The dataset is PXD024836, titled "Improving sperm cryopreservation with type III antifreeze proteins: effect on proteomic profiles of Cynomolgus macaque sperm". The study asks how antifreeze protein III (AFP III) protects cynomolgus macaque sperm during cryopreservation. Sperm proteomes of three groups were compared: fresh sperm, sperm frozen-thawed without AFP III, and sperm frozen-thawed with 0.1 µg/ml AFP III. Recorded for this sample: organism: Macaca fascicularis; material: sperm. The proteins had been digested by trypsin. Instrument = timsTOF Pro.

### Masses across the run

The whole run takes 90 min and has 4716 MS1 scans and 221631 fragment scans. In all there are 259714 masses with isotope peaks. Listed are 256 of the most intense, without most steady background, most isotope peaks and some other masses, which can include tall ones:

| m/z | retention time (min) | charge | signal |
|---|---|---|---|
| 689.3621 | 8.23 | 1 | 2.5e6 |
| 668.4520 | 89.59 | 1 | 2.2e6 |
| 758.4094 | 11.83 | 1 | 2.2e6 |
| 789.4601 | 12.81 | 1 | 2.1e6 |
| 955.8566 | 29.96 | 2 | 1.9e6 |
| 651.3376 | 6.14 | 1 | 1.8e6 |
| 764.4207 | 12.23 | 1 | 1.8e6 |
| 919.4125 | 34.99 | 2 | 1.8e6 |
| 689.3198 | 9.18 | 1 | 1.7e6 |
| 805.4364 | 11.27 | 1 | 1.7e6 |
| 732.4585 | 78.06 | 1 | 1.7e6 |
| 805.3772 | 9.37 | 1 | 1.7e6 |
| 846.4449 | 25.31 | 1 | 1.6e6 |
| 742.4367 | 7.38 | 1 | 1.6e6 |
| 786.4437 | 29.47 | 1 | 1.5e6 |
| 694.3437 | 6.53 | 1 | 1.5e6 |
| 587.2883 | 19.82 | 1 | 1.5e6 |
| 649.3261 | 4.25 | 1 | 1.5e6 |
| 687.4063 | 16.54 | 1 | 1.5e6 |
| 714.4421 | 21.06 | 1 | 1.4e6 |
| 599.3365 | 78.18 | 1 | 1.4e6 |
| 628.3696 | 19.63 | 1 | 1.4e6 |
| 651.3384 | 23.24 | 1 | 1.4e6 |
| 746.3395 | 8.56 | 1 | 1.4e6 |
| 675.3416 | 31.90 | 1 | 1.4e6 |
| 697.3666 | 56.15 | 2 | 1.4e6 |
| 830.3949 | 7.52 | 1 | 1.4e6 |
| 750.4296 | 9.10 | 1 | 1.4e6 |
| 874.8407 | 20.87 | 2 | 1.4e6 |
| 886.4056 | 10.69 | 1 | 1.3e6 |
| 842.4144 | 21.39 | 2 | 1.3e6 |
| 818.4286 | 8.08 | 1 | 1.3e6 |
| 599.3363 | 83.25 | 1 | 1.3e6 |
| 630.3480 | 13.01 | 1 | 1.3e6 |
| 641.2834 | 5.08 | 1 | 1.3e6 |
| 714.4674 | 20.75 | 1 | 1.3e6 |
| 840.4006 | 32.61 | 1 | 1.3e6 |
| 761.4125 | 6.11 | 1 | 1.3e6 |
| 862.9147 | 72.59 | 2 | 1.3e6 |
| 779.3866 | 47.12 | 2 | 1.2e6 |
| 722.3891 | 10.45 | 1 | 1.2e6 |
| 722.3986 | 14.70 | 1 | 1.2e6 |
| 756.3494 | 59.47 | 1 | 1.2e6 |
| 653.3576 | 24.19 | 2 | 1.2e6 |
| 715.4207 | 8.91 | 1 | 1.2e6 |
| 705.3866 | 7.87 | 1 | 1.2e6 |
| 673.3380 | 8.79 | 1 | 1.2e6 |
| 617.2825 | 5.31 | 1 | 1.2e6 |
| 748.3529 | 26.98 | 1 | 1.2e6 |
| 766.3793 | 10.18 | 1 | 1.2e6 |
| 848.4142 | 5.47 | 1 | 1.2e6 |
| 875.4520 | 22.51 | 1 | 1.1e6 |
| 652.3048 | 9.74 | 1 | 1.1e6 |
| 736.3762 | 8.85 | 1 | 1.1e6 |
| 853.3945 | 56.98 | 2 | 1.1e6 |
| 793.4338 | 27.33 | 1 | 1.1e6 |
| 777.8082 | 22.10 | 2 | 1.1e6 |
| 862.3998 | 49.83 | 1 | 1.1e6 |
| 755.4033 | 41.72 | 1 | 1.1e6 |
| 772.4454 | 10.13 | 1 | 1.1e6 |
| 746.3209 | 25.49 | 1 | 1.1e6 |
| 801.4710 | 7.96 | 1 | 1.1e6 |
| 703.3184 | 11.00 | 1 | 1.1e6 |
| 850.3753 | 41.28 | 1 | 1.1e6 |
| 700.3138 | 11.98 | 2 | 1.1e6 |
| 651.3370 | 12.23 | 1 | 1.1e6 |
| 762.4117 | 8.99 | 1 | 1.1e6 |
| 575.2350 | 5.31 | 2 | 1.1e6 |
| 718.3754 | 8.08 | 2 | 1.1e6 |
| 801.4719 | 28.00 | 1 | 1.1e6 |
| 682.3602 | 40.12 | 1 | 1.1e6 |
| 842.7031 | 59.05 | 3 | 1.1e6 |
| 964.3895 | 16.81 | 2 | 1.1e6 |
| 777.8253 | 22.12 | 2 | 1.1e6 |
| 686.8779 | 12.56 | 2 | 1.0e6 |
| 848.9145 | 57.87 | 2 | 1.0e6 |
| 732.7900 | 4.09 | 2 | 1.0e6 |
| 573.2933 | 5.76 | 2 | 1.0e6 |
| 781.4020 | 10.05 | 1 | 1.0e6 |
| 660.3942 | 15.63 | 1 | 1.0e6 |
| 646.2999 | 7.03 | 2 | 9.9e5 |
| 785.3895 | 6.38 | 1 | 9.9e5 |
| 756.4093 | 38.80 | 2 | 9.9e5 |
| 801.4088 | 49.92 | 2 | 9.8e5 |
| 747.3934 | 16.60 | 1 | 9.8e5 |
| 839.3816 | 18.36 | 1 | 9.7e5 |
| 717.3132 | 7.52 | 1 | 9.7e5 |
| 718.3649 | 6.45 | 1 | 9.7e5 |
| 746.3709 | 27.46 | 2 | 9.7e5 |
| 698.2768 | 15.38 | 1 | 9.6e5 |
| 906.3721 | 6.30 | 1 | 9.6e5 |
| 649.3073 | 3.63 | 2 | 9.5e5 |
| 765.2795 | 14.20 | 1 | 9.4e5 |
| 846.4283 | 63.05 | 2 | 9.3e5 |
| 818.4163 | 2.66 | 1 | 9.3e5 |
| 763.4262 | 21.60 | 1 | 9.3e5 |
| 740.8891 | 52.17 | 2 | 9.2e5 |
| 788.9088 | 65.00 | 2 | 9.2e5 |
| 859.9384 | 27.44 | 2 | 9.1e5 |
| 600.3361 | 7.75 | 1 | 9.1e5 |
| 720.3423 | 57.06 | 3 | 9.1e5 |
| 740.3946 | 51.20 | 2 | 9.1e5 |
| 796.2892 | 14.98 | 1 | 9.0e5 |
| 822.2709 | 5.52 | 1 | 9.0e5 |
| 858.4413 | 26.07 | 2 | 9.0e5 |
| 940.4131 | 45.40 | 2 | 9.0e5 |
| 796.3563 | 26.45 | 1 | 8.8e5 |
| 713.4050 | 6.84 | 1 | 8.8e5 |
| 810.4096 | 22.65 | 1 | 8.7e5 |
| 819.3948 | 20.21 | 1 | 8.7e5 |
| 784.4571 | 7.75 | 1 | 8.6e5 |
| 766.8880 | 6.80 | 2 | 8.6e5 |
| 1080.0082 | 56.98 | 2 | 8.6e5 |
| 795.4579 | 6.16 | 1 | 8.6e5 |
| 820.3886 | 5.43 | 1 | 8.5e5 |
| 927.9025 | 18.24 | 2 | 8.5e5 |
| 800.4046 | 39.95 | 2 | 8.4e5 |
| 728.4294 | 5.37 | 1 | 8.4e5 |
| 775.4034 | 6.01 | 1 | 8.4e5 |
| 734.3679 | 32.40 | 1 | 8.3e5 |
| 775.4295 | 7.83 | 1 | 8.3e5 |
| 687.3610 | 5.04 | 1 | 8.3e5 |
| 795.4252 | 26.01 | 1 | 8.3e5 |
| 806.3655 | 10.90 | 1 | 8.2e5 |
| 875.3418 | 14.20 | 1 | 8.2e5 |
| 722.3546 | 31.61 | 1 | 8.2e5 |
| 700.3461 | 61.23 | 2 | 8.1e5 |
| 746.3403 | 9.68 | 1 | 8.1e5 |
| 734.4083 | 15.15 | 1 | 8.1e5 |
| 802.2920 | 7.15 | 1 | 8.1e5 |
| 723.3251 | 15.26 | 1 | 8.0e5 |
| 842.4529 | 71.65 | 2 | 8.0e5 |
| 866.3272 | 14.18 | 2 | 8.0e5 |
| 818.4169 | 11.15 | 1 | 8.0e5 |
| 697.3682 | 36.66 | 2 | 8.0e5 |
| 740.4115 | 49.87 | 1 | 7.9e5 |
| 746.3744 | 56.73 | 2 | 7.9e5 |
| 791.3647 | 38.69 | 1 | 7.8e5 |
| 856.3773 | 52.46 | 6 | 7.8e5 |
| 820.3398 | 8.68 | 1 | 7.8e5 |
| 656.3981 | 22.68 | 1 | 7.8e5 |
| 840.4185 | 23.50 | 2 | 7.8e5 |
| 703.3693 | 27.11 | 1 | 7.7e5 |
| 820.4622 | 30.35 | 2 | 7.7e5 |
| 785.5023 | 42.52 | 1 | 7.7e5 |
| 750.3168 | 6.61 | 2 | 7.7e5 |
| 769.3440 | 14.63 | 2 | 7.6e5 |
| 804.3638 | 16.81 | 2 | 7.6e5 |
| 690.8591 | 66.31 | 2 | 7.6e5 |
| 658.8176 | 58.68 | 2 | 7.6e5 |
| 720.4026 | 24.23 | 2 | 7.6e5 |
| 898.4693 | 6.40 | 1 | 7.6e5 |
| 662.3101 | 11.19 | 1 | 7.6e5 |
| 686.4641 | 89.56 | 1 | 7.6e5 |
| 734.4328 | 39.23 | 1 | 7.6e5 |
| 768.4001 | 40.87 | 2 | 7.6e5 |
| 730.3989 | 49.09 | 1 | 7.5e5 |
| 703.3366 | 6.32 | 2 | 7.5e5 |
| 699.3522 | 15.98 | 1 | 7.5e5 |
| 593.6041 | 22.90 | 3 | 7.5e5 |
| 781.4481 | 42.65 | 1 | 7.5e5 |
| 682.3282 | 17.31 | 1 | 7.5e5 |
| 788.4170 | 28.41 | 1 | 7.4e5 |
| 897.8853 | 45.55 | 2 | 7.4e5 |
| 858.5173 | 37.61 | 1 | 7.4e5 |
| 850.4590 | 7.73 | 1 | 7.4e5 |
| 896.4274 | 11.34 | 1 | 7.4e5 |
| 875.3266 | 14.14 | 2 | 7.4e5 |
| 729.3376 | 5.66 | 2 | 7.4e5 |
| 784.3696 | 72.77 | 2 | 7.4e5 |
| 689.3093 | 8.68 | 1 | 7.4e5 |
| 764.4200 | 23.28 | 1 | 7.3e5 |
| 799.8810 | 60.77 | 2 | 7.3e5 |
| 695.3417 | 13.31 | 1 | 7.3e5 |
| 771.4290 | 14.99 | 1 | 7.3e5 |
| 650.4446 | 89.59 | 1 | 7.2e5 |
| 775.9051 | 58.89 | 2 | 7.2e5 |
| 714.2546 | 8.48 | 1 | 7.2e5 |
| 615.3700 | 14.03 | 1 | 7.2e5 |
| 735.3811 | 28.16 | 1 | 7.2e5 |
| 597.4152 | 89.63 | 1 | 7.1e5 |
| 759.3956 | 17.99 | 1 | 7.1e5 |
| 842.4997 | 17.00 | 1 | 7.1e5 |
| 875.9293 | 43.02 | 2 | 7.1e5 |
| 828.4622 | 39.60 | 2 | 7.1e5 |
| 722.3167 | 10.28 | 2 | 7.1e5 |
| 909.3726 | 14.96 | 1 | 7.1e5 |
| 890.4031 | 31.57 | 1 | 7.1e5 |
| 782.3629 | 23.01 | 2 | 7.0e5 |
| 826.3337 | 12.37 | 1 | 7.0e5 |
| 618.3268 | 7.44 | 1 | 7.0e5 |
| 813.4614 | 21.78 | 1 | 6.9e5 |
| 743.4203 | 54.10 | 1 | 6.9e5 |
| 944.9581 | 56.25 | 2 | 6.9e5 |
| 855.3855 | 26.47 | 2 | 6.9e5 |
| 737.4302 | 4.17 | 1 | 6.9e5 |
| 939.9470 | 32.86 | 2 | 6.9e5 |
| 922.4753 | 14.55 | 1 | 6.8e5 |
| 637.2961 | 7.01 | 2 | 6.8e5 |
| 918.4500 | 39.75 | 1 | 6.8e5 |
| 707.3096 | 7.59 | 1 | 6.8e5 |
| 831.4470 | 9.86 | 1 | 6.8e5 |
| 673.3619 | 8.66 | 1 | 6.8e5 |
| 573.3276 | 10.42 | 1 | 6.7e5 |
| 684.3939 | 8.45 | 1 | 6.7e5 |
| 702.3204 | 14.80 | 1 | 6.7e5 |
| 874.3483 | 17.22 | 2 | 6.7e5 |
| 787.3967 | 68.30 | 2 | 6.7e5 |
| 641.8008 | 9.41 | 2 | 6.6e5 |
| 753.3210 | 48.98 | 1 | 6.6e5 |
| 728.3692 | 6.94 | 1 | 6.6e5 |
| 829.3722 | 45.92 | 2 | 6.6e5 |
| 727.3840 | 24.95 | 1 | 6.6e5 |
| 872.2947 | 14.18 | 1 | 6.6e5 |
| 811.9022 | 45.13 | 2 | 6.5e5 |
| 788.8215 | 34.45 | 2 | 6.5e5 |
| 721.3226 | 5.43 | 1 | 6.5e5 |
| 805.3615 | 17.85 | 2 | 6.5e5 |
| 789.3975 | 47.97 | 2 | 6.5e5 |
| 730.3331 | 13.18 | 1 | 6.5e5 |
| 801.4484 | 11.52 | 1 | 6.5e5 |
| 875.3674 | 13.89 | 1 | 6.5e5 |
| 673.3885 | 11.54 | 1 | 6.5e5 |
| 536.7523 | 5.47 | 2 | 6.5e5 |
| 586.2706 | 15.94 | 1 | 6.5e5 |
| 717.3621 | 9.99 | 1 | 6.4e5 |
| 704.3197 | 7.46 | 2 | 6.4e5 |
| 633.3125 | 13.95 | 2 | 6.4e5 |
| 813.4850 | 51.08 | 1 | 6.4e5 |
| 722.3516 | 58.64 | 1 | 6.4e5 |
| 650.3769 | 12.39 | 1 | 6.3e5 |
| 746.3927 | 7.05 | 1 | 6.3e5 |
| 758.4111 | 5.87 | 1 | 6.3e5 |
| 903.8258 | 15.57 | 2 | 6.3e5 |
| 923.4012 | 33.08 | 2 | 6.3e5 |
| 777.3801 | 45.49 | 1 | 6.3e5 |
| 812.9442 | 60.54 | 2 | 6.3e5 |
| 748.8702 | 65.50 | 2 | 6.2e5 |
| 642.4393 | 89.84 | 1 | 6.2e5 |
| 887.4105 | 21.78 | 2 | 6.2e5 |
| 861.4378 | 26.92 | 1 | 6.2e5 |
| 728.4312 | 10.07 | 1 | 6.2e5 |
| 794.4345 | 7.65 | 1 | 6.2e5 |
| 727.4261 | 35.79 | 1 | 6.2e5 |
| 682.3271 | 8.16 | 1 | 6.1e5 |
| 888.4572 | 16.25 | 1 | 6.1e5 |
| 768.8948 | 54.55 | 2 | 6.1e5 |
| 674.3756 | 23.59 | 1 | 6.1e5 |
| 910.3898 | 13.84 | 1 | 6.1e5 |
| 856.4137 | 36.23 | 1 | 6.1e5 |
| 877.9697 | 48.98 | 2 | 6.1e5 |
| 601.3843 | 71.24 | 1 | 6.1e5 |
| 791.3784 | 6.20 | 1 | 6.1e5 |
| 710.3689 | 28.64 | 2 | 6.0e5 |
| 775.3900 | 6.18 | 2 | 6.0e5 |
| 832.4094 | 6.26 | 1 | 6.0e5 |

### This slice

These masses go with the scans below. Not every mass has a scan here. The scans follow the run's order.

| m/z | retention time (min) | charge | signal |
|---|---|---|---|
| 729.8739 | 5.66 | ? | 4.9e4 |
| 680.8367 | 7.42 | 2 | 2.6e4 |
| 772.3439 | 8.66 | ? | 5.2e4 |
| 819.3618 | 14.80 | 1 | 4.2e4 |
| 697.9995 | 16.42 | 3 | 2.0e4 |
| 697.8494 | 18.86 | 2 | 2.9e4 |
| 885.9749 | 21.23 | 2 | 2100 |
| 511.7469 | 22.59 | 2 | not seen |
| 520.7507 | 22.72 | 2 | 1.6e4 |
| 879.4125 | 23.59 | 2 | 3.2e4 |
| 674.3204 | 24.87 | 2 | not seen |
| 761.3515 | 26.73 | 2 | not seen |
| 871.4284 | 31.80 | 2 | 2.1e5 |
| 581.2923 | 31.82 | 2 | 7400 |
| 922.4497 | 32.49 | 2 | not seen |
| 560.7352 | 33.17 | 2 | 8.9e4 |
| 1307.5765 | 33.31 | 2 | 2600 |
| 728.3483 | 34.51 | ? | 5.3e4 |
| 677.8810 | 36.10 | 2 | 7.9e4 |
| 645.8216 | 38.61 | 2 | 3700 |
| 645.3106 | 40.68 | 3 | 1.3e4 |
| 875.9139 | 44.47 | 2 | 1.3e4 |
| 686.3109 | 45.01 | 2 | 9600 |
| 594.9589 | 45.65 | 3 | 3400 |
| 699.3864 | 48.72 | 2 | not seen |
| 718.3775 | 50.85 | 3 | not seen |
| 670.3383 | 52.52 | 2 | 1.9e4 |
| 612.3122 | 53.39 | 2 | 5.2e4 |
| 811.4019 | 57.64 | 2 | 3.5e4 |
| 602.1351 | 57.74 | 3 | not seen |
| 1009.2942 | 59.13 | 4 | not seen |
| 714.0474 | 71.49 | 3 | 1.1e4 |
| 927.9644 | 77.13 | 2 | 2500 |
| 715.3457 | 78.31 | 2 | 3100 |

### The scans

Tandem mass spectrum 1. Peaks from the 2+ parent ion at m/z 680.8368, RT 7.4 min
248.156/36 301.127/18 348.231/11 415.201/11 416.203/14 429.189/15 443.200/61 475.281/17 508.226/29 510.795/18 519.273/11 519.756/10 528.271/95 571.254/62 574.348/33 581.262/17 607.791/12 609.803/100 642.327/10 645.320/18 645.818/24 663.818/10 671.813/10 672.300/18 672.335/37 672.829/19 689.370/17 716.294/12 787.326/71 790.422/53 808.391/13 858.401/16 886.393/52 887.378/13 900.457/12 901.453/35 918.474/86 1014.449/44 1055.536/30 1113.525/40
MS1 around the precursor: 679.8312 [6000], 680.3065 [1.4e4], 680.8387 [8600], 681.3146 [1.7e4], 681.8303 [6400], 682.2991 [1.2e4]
Interpreted peaks:
mz,ion
248.156,y2 +TK
475.281,y4 +QV
574.348,y5 +V
689.370,y6 +D
790.422,y7 +T
918.474,y8 +Q
1055.536,y9 +H
528.271,y9 2+
609.803,y10 2+ +Y
645.320,y11 2+ +A
443.200,b4
571.254,b5 +Q
672.300,b6 +T
787.326,b7 +D
886.393,b8 +V
1014.449,b9 +Q
1113.525,b10 +V
607.791,b11 2+ +T
900.457,y8-H2O
901.453,y8-NH3
519.273,y9-H2O 2+
519.756,y9-NH3 2+
415.201,a4
858.401,a8
301.127,YH internal
645.818,y11 2+ isotope
Possible sequences:
1. AAYHQTDVQVTK: firm

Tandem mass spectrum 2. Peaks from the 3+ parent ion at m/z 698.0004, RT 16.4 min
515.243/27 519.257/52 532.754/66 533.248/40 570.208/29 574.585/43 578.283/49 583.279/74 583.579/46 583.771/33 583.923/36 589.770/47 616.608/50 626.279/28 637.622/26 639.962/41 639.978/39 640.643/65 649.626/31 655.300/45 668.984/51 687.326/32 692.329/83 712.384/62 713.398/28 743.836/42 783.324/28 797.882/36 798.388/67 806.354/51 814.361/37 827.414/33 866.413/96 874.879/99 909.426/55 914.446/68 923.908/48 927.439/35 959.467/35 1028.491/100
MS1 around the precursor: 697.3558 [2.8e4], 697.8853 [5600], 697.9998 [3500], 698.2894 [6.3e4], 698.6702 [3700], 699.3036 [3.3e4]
Interpreted peaks:
mz,ion
712.384,y6
827.414,y7 +D
914.446,y8 +S
1028.491,y9 +N
583.279,y10 2+ +H
797.882,y14 2+
866.413,y15 2+ +H
959.467,y17 2+ +SV
639.978,y17 3+
668.984,y18 3+ +S
626.279,b6
814.361,b8 +TS
927.439,b9 +L
532.754,b10 2+ +H
589.770,b11 2+ +N
923.908,b17 2+
909.426,b9-H2O
692.329,prec-NH3 3+
798.388,y14 2+ isotope
Possible sequences:
1. SSSVHQTSLHNSDTEHVVK: firm

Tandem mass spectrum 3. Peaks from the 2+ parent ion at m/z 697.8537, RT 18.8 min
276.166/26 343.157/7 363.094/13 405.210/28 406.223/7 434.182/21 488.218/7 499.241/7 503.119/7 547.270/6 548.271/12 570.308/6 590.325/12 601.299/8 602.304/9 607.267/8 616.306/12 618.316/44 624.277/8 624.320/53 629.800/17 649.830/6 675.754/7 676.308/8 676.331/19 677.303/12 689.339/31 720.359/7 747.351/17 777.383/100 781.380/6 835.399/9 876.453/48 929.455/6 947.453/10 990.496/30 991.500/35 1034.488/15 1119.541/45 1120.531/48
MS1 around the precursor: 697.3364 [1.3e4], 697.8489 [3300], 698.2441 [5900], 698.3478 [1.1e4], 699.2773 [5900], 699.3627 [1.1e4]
Interpreted peaks:
mz,ion
676.331,y5
777.383,y6 +T
876.453,y7 +V
990.496,y8 +N
1119.541,y9 +E
624.320,y10 2+ +K
276.166,b2 +FK
405.210,b3 +E
618.316,b5 +NV
601.299,b5-NH3
590.325,a5
689.339,prec-NH3 2+
343.157,ENV internal
991.500,y8 isotope
Possible sequences:
1. FKENVTMEQLR: firm
Looks chimeric with: SC(cam)DSSLAELGDDK (2+), giving b3 363.094, y4 434.182, y5 547.270, y6 676.308, y7 747.351, y10 1034.488

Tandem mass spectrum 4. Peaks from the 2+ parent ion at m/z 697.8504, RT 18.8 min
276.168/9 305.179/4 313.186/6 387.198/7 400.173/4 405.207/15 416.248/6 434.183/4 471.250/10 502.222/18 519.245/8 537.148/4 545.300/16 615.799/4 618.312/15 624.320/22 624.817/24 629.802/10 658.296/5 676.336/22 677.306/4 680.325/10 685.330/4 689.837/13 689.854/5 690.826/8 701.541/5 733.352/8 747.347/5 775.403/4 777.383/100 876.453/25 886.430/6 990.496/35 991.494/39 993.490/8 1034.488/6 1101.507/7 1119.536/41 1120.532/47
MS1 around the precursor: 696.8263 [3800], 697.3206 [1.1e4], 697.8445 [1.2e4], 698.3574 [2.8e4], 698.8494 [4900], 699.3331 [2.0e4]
Same precursor as scan 3 and at about the same time. The peaks in common include that scan's b2, b3, y5, y6, y7, y8, y9 and y10 2+.
Interpreted peaks:
mz,ion
545.300,y4
676.336,y5 +M
777.383,y6 +T
876.453,y7 +V
990.496,y8 +N
1119.536,y9 +E
624.320,y10 2+ +K
276.168,b2 +FK
405.207,b3 +E
387.198,b3-H2O
502.222,b4-NH3
471.250,KENV internal
624.817,y10 2+ isotope
991.494,y8 isotope
1120.532,y9 isotope
Possible sequences:
1. FKENVTMEQLR: firm

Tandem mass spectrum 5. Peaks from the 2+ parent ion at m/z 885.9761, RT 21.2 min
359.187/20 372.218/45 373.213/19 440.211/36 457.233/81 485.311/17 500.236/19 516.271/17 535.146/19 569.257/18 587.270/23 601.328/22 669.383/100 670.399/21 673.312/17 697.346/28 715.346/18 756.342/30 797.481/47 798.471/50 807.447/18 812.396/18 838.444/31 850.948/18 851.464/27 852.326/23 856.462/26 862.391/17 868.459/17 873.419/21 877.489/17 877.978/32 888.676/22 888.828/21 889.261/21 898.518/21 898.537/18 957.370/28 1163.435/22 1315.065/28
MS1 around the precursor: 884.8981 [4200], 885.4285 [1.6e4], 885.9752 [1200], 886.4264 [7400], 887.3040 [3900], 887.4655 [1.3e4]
Interpreted peaks:
mz,ion
372.218,y3 +PQK
485.311,y4 +L
669.383,y6 +PS
797.481,y7 +K
898.537,y8 +T
457.233,b5
673.312,b7 +SE
873.419,b9 +TV
440.211,b5-NH3
756.342,b8-H2O
Possible sequences:
1. ASANLSETVTKPSLPQK: good

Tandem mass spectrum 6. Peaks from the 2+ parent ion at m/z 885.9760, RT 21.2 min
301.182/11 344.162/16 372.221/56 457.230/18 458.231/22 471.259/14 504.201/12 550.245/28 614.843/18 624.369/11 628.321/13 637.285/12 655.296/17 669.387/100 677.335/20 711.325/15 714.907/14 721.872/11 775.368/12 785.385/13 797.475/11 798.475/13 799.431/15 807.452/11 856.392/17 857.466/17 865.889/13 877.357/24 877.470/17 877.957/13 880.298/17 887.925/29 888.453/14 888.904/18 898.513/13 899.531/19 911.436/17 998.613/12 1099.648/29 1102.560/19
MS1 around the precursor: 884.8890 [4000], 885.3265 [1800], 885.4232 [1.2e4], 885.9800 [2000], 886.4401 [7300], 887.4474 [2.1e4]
Same precursor as scan 5 and at about the same time. The peaks in common include scan 5's b5, y3, y6 and y7.
Interpreted peaks:
mz,ion
372.221,y3 +PQK
669.387,y6 +PSL
797.475,y7 +K
898.513,y8 +T
344.162,b4
457.230,b5 +L
1102.560,b11
655.296,b7-H2O
856.392,b9-NH3
877.470,prec-NH3 2+
Possible sequences:
1. ASANLSETVTKPSLPQK: good

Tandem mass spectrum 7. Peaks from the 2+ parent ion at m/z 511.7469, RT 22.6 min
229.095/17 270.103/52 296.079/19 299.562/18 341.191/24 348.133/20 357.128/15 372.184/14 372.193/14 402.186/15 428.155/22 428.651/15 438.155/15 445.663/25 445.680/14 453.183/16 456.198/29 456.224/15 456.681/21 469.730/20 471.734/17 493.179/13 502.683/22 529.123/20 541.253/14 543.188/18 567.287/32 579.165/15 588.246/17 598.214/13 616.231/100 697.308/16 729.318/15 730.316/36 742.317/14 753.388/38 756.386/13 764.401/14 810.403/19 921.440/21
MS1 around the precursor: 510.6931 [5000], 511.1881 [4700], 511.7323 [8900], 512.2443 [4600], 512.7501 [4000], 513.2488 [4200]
Interpreted peaks:
mz,ion
567.287,y4
753.388,y6 +SV
810.403,y7 +G
921.440,y8 +E(-h2o)
270.103,b3 +TE(-h2o)G
456.198,b5 +SV
616.231,b6 +C(cam)
729.318,b7 +L
598.214,b6-H2O
Possible sequences:
1. TE(-h2o)GSVC(cam)LFK: tentative
2. T(-h2o)EGSVC(cam)LFK: tentative
Same sequence; the site is what is uncertain.

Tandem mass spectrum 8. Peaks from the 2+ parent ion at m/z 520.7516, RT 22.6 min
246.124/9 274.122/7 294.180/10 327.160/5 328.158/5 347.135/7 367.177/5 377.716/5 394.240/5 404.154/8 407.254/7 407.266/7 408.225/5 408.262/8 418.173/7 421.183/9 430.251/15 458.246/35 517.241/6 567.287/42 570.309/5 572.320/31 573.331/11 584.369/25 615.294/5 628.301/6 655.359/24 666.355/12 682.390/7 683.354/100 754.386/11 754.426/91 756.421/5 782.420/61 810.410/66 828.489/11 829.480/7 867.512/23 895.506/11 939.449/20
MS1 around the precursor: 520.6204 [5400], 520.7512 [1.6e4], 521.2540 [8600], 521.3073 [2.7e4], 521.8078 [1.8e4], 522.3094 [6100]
Interpreted peaks:
mz,ion
294.180,y2 +FK
407.266,y3 +L
567.287,y4 +C(cam)
666.355,y5 +V
810.410,y7 +GS
939.449,y8 +E
347.135,SVC(cam) internal
404.154,GSVC(cam) internal
421.183,C(cam)LF internal
Possible sequences:
1. TEGSVC(cam)LFK: firm

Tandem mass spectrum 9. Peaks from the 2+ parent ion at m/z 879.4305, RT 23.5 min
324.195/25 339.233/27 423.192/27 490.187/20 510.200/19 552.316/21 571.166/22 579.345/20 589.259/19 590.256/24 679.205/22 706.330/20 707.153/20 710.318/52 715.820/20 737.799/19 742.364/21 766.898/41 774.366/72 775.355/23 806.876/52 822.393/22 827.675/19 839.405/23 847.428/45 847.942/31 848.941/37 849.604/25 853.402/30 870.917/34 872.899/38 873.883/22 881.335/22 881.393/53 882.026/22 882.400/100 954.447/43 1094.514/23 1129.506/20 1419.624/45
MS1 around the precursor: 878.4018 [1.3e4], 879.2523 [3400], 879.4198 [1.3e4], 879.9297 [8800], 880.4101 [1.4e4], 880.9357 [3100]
Interpreted peaks:
mz,ion
822.393,y7
1419.624,y13
710.318,y13 2+
774.366,y14 2+ +K
339.233,b3 +PIK
742.364,y14-CH4SO 2+
847.428,prec-CH4SO 2+
870.917,prec-NH3 2+
490.187,M(ox)NLD internal
Possible sequences:
1. PIKPNAGEESVM(ox)NLDK: tentative

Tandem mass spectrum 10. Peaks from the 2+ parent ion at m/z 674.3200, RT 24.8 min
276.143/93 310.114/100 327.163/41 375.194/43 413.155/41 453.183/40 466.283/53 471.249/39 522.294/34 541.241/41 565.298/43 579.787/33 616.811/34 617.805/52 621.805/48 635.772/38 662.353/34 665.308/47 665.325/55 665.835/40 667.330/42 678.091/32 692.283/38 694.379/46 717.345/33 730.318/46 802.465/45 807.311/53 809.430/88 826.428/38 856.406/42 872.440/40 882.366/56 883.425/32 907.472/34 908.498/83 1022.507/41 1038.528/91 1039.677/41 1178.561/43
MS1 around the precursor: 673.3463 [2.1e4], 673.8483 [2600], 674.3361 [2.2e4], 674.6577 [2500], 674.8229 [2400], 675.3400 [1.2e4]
Interpreted peaks:
mz,ion
466.283,y3 +KYR
694.379,y5 +LD
1038.528,y8 +MVN
616.811,y10 2+ +GH
310.114,b3 +DGH
882.366,b8
579.787,y9-NH3 2+
665.325,prec-H2O 2+
471.249,NLDK internal
Possible sequences:
1. DGHMVNLDKYR: speculative

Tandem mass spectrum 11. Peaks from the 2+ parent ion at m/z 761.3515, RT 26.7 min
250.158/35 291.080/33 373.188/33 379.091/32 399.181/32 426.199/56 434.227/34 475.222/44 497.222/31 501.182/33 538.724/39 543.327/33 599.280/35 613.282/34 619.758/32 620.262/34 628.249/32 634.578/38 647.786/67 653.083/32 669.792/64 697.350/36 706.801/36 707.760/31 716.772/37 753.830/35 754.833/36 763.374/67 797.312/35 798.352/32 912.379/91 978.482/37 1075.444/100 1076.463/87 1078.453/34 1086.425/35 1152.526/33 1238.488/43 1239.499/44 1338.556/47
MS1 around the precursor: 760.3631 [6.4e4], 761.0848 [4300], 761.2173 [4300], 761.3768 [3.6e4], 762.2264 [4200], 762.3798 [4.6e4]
Interpreted peaks:
mz,ion
475.222,y4
399.181,y7 2+ +GQH
912.379,y8 +D
1075.444,y9 +Y
619.758,y10 2+ +Y
620.262,y10 2+ isotope
Possible sequences:
1. AIVYYDGQHNDAR: good

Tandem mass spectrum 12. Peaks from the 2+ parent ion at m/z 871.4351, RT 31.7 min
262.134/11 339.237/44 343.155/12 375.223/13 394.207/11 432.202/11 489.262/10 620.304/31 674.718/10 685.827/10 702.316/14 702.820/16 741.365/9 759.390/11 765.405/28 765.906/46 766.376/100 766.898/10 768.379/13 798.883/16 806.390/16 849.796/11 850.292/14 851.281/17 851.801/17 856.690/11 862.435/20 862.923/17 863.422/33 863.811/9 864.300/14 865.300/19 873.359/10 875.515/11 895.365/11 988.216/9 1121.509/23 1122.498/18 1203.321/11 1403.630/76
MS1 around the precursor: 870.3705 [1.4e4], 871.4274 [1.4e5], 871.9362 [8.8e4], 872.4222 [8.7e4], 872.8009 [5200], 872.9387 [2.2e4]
Interpreted peaks:
mz,ion
262.134,y2 +DK
375.223,y3 +L
489.262,y4 +N
620.304,y5 +M
806.390,y7 +SV
1121.509,y10 +GEE
1403.630,y13 +PNA
702.316,y13 2+
766.376,y14 2+ +K
339.237,b3 +PIK
862.435,prec-H2O 2+
862.923,prec-NH3 2+
702.820,y13 2+ isotope
863.422,prec-NH3 2+ isotope
Possible sequences:
1. PIKPNAGEESVMNLDK: good

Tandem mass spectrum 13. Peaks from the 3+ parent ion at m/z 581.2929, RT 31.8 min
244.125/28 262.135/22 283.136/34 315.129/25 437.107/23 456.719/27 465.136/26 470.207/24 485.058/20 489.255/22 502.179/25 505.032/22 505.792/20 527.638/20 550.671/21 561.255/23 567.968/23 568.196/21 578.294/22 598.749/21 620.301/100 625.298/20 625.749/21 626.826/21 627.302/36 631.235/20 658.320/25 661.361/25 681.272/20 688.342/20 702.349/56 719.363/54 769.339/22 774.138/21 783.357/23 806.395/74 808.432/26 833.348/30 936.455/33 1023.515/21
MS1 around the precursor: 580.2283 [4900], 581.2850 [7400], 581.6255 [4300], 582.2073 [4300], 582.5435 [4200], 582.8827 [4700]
Same neutral mass as scan 12, in a different charge state and at about the same time. The peaks in common include that scan's y2, y4, y5 and y7.
Interpreted peaks:
mz,ion
262.135,y2 +DK
489.255,y4 +NL
620.301,y5 +M
719.363,y6 +V
806.395,y7 +S
561.255,y10 2+ +GEE
936.455,b9
627.302,b12 2+ +SVM
244.125,y2-H2O
661.361,b7-NH3
283.136,PNA internal
Possible sequences:
1. PIKPNAGEESVMNLDK: good

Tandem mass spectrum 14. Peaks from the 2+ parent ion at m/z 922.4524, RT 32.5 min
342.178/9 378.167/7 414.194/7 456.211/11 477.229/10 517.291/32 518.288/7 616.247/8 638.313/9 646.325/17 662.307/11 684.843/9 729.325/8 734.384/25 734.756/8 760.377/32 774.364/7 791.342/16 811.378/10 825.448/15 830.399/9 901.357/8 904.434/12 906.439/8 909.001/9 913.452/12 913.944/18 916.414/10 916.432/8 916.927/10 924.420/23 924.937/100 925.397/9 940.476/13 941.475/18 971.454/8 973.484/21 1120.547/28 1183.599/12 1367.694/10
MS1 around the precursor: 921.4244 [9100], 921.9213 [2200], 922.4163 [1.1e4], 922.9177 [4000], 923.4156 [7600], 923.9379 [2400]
Interpreted peaks:
mz,ion
825.448,y7
940.476,y8 +N(deam)
1367.694,y12
378.167,b3 +ETF
477.229,b4 +V
662.307,b6 +GQ
791.342,b7 +E
904.434,b8 +L
913.452,prec-H2O 2+
913.944,prec-NH3 2+
414.194,VGQE internal
Possible sequences:
1. ETFVGQELN(deam)NTNVHLK: fair

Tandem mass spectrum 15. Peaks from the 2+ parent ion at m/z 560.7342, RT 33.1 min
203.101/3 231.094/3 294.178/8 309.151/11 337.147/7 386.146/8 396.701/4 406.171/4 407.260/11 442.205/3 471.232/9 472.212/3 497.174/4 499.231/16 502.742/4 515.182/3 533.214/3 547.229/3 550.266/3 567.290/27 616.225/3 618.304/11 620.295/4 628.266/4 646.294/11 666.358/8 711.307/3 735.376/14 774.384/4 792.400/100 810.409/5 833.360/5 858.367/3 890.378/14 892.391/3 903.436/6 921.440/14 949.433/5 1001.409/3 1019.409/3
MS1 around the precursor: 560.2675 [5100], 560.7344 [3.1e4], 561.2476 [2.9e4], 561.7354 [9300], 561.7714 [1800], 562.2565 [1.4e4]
Against scan 8, the neutral mass is about 79.97 Da heavier. Shared peaks include scan 8's y2, y3, y4 and y5. Moved by the same mass: that scan's y7 to 890.378, y8 to 1019.409.
Interpreted peaks:
mz,ion
294.178,y2 +FK
407.260,y3 +L
567.290,y4 +C(cam)
666.358,y5 +V
833.360,y6 +S(ph)
890.378,y7 +G
1019.409,y8 +E
231.094,b2 +TE
550.266,y4-NH3
735.376,y6-H3PO4
792.400,y7-H3PO4
396.701,y7-H3PO4 2+
921.440,y8-H3PO4
1001.409,y8-H2O
616.225,b6-H3PO4
203.101,a2
Possible sequences:
1. TEGS(ph)VC(cam)LFK: firm

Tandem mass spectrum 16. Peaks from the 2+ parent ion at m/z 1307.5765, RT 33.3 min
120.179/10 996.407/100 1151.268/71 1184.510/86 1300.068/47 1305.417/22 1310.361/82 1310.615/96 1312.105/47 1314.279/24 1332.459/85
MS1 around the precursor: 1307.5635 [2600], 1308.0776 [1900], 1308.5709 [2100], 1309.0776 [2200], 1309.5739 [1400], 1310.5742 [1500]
Interpreted peaks: none made
Possible sequences: none found

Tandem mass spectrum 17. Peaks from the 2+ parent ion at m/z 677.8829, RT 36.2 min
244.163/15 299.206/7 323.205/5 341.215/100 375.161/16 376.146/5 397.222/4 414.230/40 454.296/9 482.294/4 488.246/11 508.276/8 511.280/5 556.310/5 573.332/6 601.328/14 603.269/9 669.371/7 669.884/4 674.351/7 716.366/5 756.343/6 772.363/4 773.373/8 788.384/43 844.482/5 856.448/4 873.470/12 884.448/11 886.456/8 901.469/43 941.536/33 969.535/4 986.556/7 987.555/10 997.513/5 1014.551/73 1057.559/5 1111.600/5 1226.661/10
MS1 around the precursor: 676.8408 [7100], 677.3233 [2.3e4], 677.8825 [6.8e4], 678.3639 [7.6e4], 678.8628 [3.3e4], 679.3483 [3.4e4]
Interpreted peaks:
mz,ion
244.163,y2 +PK
341.215,y3 +P
454.296,y4 +L
844.482,y7 +YNI
941.536,y8 +P
1226.661,y11 +GLD
299.206,b3 +KGL
414.230,b4 +D
511.280,b5 +P
674.351,b6 +Y
788.384,b7 +N
901.469,b8 +I
1014.551,b9 +L
1111.600,b10 +P
556.310,b10 2+
323.205,y3-H2O
884.448,b8-NH3
997.513,b9-NH3
873.470,a8
986.556,a9
669.371,prec-NH3 2+
375.161,PYN internal
376.146,DPY internal
488.246,PYNI internal
601.328,PYNIL internal
Possible sequences:
1. KGLDPYNILPPK: firm

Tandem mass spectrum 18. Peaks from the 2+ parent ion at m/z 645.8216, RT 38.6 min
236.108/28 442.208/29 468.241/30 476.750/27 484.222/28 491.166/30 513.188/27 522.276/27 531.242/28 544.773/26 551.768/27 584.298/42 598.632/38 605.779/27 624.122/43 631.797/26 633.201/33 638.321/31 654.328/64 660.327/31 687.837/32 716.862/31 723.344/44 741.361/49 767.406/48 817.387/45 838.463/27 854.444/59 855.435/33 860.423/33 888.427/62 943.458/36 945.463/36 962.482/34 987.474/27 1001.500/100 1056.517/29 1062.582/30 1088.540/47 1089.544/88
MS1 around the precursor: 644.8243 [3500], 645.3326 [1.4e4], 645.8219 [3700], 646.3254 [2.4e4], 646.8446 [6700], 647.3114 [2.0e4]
Interpreted peaks:
mz,ion
943.458,y9
1056.517,y10 +L
817.387,b7
888.427,b8 +A
1001.500,b9 +L
1088.540,b10 +S
544.773,b10 2+
584.298,b11-H2O 2+
484.222,FQHA internal
Possible sequences:
1. YALGFQHALSPS: good

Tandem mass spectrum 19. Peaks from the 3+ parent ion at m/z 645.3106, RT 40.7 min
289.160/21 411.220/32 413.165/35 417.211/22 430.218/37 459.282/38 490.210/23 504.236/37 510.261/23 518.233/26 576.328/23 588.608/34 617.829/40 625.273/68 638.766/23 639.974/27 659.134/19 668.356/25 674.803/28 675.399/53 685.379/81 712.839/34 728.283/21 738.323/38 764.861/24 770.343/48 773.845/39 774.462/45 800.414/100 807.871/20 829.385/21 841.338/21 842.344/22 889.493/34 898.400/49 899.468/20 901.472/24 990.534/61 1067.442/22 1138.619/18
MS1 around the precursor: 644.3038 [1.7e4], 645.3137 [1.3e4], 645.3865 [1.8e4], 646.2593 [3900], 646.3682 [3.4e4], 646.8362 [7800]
Interpreted peaks:
mz,ion
459.282,y4
685.379,y6 +PE
800.414,y7 +D
899.468,y8 +V
712.839,y12 2+
588.608,y15 3+ +THT
510.261,b5
770.343,b7 +ME
898.400,b8 +Q
518.233,b9 2+ +H
625.273,b11 2+ +VD
738.323,b13 2+ +PE
773.845,b14 2+ +A
668.356,y6-NH3
411.220,PEAL internal
413.165,DPEA internal
Possible sequences:
1. GLTHTMEQHVDPEALQK: firm

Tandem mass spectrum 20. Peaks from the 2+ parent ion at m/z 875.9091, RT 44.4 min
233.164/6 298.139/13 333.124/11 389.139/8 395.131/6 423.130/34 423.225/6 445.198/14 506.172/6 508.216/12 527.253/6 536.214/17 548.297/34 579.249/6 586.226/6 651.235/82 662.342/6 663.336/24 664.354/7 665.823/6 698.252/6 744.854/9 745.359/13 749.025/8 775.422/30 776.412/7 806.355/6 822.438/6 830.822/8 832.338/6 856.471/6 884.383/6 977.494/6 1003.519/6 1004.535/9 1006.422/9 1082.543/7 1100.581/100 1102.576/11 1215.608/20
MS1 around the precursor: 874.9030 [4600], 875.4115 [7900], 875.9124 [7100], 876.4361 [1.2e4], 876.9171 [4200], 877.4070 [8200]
Interpreted peaks:
mz,ion
548.297,y5
662.342,y6 +N
775.422,y7 +L
1003.519,y9 +EV
1100.581,y10 +P
1215.608,y11 +D
744.854,y13 2+ +C(cam)L
423.130,b3 +FDC(cam)
536.214,b4 +L
651.235,b5 +D
856.471,y8-H2O
395.131,a3
508.216,a4
745.359,y13 2+ isotope
Possible sequences:
1. FDC(cam)LDPEVLNSQVSK: good

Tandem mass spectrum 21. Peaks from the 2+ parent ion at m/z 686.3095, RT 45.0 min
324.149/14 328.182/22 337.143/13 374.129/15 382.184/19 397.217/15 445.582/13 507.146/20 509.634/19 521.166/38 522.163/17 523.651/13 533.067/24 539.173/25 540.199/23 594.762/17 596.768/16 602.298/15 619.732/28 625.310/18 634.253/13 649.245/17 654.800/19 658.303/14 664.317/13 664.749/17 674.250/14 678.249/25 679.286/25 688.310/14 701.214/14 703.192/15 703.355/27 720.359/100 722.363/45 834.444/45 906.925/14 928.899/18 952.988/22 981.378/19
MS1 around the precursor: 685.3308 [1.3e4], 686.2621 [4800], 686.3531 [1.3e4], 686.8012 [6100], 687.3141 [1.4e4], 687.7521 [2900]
Interpreted peaks:
mz,ion
720.359,y6
539.173,b4
703.355,y6-NH3
374.129,b3-H2O
521.166,b4-H2O
634.253,b5-H2O
Possible sequences:
1. EDFM(ox)LPAYVDR: tentative

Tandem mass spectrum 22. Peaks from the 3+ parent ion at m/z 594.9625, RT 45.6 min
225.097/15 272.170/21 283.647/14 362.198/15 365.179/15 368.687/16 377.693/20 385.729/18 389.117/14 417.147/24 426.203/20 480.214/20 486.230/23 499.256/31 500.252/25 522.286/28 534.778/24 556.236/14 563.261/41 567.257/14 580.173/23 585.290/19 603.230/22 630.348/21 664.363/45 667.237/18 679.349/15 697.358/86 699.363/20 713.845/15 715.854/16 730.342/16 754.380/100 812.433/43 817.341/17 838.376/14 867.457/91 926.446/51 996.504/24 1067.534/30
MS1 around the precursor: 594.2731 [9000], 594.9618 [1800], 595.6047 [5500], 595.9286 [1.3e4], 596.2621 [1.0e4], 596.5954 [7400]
Interpreted peaks:
mz,ion
362.198,y3 +SQK
499.256,y4 +H
697.358,y6 +PT
754.380,y7 +G
377.693,y7 2+
867.457,y8 +I
996.504,y9 +E
1067.534,y10 +A
713.845,y13 2+ +EVM
486.230,b4
585.290,b5 +V
679.349,y6-H2O
368.687,y7-H2O 2+
272.170,a2
225.097,HS internal
Possible sequences:
1. WLGEVMAEIGPTHSQK: firm

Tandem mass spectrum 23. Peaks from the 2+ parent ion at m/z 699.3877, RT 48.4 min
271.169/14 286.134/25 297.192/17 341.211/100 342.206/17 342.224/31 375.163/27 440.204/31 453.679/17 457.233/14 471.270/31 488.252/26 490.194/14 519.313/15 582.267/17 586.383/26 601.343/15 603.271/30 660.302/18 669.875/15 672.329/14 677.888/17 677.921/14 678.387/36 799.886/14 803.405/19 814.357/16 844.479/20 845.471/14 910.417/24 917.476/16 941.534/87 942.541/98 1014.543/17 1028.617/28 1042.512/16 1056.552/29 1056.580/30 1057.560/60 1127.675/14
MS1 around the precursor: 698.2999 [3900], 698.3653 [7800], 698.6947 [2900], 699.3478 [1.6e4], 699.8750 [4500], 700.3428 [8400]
Interpreted peaks:
mz,ion
341.211,y3 +PPK
844.479,y7
941.534,y8 +P
471.270,y8 2+
1056.552,y9 +D
342.206,b3 +K(carb)GL
457.233,b4 +D
1057.560,b9
440.204,b4-NH3
814.357,b7-NH3
286.134,GLD internal
375.163,PYN internal
942.541,y8 isotope
Possible sequences:
1. K(carb)GLDPYNILPPK: tentative

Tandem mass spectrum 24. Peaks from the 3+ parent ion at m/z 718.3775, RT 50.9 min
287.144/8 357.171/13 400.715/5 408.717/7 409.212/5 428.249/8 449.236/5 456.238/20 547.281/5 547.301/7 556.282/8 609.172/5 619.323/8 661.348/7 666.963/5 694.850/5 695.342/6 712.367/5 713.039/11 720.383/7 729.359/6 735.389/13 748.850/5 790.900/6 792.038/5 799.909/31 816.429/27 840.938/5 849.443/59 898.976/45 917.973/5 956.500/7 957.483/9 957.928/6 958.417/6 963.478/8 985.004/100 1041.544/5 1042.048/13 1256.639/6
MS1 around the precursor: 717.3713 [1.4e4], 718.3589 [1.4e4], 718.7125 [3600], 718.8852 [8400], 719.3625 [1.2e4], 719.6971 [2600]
Interpreted peaks:
mz,ion
547.301,y5
816.429,y8 +PTA
408.717,y8 2+
1256.639,y12
735.389,y14 2+ +GR
799.909,y15 2+ +E
849.443,y16 2+ +V
898.976,y17 2+ +V
956.500,y18 2+ +D
985.004,y19 2+ +G
1041.544,y20 2+ +I
357.171,b4
456.238,b5 +V
449.236,b9 2+
790.900,y15-H2O 2+
840.938,y16-NH3 2+
712.367,prec-H2O 3+
Possible sequences:
1. AIGDVVEGRPELTPTAIMAGR: firm

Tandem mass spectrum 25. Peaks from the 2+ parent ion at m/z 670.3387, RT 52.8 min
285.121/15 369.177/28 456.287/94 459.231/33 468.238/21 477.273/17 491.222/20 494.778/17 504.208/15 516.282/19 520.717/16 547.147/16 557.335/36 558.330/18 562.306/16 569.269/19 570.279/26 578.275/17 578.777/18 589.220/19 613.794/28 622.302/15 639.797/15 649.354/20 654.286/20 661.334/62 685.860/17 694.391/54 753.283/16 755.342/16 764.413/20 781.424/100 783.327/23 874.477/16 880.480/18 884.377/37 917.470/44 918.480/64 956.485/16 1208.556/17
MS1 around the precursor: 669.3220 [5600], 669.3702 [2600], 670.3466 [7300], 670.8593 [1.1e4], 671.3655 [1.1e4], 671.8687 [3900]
Interpreted peaks:
mz,ion
456.287,y4
557.335,y5 +T
694.391,y6 +H
781.424,y7 +S
880.480,y8 +V
578.275,y10 2+ +DC(cam)
613.794,y11 2+ +A
884.377,b8
491.222,b9 2+ +P
569.269,y10-H2O 2+
1208.556,y11-H2O
661.334,prec-H2O 2+
578.777,y10 2+ isotope
Possible sequences:
1. IADC(cam)VSHTPALR: firm

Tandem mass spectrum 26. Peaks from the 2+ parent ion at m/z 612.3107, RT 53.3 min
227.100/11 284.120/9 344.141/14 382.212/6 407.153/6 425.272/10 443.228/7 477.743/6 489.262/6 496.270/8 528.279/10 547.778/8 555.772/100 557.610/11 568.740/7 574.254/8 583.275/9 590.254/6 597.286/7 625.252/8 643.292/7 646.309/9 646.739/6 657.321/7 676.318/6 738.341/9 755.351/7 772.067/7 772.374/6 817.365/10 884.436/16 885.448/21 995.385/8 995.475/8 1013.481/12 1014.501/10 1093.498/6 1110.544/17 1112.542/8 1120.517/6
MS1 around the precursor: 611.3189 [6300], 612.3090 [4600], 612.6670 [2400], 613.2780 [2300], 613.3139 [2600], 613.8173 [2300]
Interpreted peaks:
mz,ion
528.279,y4
643.292,y5 +D
884.436,y7 +LQ
1013.481,y8 +E
1110.544,y9 +P
555.772,y9 2+
995.475,y8-H2O
1093.498,y9-NH3
Possible sequences:
1. IPELQDFSFK: good

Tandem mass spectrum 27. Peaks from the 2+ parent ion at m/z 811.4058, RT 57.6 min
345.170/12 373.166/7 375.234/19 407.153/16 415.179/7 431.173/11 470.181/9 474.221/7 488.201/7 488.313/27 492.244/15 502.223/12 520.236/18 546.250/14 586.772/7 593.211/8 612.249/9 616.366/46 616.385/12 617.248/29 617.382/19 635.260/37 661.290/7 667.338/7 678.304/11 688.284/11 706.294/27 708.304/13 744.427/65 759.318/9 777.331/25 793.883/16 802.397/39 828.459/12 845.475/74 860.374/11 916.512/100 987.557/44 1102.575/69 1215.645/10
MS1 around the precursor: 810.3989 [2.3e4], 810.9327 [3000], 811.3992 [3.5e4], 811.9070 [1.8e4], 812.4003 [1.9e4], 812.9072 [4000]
Interpreted peaks:
mz,ion
375.234,y3 +LSR
488.313,y4 +L
616.366,y5 +Q
744.427,y6 +Q
845.475,y7 +T
916.512,y8 +A
987.557,y9 +A
1102.575,y10 +D
1215.645,y11 +L
407.153,b4
520.236,b5 +L
635.260,b6 +D
706.294,b7 +A
777.331,b8 +A
828.459,y7-NH3
502.223,b5-H2O
617.248,b6-H2O
688.284,b7-H2O
759.318,b8-H2O
860.374,b9-H2O
492.244,a5
678.304,a7
802.397,prec-H2O 2+
373.166,GSDL internal
415.179,DLDA internal
431.173,SDLD internal
Possible sequences:
1. FGSDLDAATQQLLSR: firm

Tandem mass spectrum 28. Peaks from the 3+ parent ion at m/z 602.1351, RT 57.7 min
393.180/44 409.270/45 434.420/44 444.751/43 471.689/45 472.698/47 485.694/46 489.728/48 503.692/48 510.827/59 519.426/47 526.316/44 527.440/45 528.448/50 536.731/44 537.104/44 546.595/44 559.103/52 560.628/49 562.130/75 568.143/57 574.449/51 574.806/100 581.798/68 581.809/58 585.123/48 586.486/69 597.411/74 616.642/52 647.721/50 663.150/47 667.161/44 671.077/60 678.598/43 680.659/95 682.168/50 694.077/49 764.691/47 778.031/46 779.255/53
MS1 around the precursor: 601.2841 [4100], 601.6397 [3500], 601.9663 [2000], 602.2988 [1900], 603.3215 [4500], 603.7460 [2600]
Interpreted peaks: none made
Possible sequences: no reliable match

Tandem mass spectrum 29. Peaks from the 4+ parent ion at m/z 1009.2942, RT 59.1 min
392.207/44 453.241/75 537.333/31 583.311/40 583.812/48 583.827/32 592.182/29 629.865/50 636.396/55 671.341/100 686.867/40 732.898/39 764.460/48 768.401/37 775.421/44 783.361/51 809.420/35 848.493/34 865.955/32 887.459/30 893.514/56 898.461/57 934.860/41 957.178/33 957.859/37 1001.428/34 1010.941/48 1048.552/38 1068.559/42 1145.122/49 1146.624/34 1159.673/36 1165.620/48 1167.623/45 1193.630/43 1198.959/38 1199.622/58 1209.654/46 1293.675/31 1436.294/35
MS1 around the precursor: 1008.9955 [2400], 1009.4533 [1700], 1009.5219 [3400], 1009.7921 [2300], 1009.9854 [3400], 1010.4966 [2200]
Interpreted peaks:
mz,ion
671.341,y6
898.461,y8 +VQ
1068.559,y10 +GL
1165.620,y11 +P
583.311,y11 2+
1293.675,y12 +Q
809.420,y16 2+
1198.959,y36 3+
537.333,b5
764.460,b8 +GAV
1159.673,b12
1145.122,b23 2+
453.241,PGAVQ internal
583.812,y11 2+ isotope
Possible sequences:
1. VLVQPGAVQPGLVQPGVDQHGLVQPGAVQPGLVQPGVDQR: good

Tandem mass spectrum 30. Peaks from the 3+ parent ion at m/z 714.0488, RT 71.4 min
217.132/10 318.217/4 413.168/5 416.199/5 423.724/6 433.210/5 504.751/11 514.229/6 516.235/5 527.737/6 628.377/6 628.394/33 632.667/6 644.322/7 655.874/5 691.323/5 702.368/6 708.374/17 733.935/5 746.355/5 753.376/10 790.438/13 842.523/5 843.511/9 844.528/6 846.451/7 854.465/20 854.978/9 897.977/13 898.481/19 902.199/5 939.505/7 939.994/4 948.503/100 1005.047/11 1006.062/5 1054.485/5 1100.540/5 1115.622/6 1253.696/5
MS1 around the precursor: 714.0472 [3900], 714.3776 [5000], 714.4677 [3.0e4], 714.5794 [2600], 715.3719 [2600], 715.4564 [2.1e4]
Interpreted peaks:
mz,ion
628.394,y6
842.523,y8 +TI
1115.622,y10 +SW
790.438,y14 2+
854.465,y15 2+ +Q
897.977,y16 2+ +S
948.503,y17 2+ +T
632.667,y17 3+
1005.047,y18 2+ +I
433.210,b4
939.505,y17-H2O 2+
939.994,y17-NH3 2+
691.323,b12-H2O 2+
217.132,a2
708.374,prec-NH3 3+
898.481,y16 2+ isotope
Possible sequences:
1. MITSQDVLHSWTIPTLGLK: good

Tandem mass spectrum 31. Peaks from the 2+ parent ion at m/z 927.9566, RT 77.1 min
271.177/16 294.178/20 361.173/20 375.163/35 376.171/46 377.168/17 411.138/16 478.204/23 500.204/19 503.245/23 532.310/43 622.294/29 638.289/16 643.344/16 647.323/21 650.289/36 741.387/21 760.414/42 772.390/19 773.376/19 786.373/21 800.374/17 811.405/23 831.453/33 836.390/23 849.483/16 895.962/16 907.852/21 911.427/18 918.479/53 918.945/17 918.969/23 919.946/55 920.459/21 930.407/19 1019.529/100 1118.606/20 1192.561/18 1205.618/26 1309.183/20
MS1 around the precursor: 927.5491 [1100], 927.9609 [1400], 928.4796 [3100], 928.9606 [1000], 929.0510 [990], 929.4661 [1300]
Interpreted peaks:
mz,ion
532.310,y5
647.323,y6 +D
760.414,y7 +L
831.453,y8 +A
918.479,y9 +S
1019.529,y10 +T
1118.606,y11 +V
1205.618,y12 +S
375.163,b3 +M(ox)NL
650.289,b5 +FQ
836.390,b7 +SV
772.390,b7-CH4SO
622.294,a5
895.962,prec-CH4SO 2+
918.969,prec-H2O 2+
Possible sequences:
1. M(ox)NLFQSVTSALDNSLAK: firm

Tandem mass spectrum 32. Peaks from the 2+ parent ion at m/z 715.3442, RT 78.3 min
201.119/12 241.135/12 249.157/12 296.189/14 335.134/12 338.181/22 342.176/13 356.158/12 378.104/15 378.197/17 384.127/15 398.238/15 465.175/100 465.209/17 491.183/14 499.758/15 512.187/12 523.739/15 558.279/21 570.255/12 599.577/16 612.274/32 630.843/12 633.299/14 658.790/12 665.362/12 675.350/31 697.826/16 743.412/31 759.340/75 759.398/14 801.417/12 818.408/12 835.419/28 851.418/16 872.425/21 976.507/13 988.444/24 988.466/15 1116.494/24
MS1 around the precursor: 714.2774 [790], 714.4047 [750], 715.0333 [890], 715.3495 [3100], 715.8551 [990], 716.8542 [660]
Interpreted peaks:
mz,ion
465.209,y4
612.274,y5 +F
759.340,y6 +F
872.425,y7 +L
1116.494,y9 +ED
201.119,b2 +LS
558.279,b5 +LED
Possible sequences:
1. LSLEDLFFGC(cam)TK: good

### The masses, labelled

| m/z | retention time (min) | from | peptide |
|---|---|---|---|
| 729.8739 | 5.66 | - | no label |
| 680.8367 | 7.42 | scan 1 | AAYHQTDVQVTK |
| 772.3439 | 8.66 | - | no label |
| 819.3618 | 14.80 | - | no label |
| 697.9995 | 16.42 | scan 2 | SSSVHQTSLHNSDTEHVVK |
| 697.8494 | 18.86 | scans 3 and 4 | FKENVTMEQLR |
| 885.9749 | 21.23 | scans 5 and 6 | ASANLSETVTKPSLPQK |
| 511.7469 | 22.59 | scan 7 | TE(-h2o)GSVC(cam)LFK (site uncertain) |
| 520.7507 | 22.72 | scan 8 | TEGSVC(cam)LFK |
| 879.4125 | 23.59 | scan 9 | PIKPNAGEESVM(ox)NLDK (uncertain) |
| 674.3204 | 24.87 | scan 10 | DGHMVNLDKYR (only a guess) |
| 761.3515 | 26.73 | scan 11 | AIVYYDGQHNDAR |
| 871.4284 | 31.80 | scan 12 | PIKPNAGEESVMNLDK |
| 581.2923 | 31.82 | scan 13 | PIKPNAGEESVMNLDK |
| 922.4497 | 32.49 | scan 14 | ETFVGQELN(deam)NTNVHLK (uncertain) |
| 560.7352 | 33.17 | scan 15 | TEGS(ph)VC(cam)LFK |
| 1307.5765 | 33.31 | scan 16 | no label |
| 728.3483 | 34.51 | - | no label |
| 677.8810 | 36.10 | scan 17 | KGLDPYNILPPK |
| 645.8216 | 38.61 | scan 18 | YALGFQHALSPS |
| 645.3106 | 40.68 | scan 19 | GLTHTMEQHVDPEALQK |
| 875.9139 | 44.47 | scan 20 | FDC(cam)LDPEVLNSQVSK |
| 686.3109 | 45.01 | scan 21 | EDFM(ox)LPAYVDR (uncertain) |
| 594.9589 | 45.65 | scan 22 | WLGEVMAEIGPTHSQK |
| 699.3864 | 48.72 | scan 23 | K(carb)GLDPYNILPPK (only a guess) |
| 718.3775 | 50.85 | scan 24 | AIGDVVEGRPELTPTAIMAGR |
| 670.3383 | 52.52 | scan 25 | IADC(cam)VSHTPALR |
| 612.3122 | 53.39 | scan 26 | IPELQDFSFK |
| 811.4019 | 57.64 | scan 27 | FGSDLDAATQQLLSR |
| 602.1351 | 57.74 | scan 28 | no label |
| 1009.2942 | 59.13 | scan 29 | VLVQPGAVQPGLVQPGVDQHGLVQPGAVQPGLVQPGVDQR |
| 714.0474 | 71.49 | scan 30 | MITSQDVLHSWTIPTLGLK |
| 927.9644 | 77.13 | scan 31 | M(ox)NLFQSVTSALDNSLAK |
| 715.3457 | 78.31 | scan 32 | LSLEDLFFGC(cam)TK |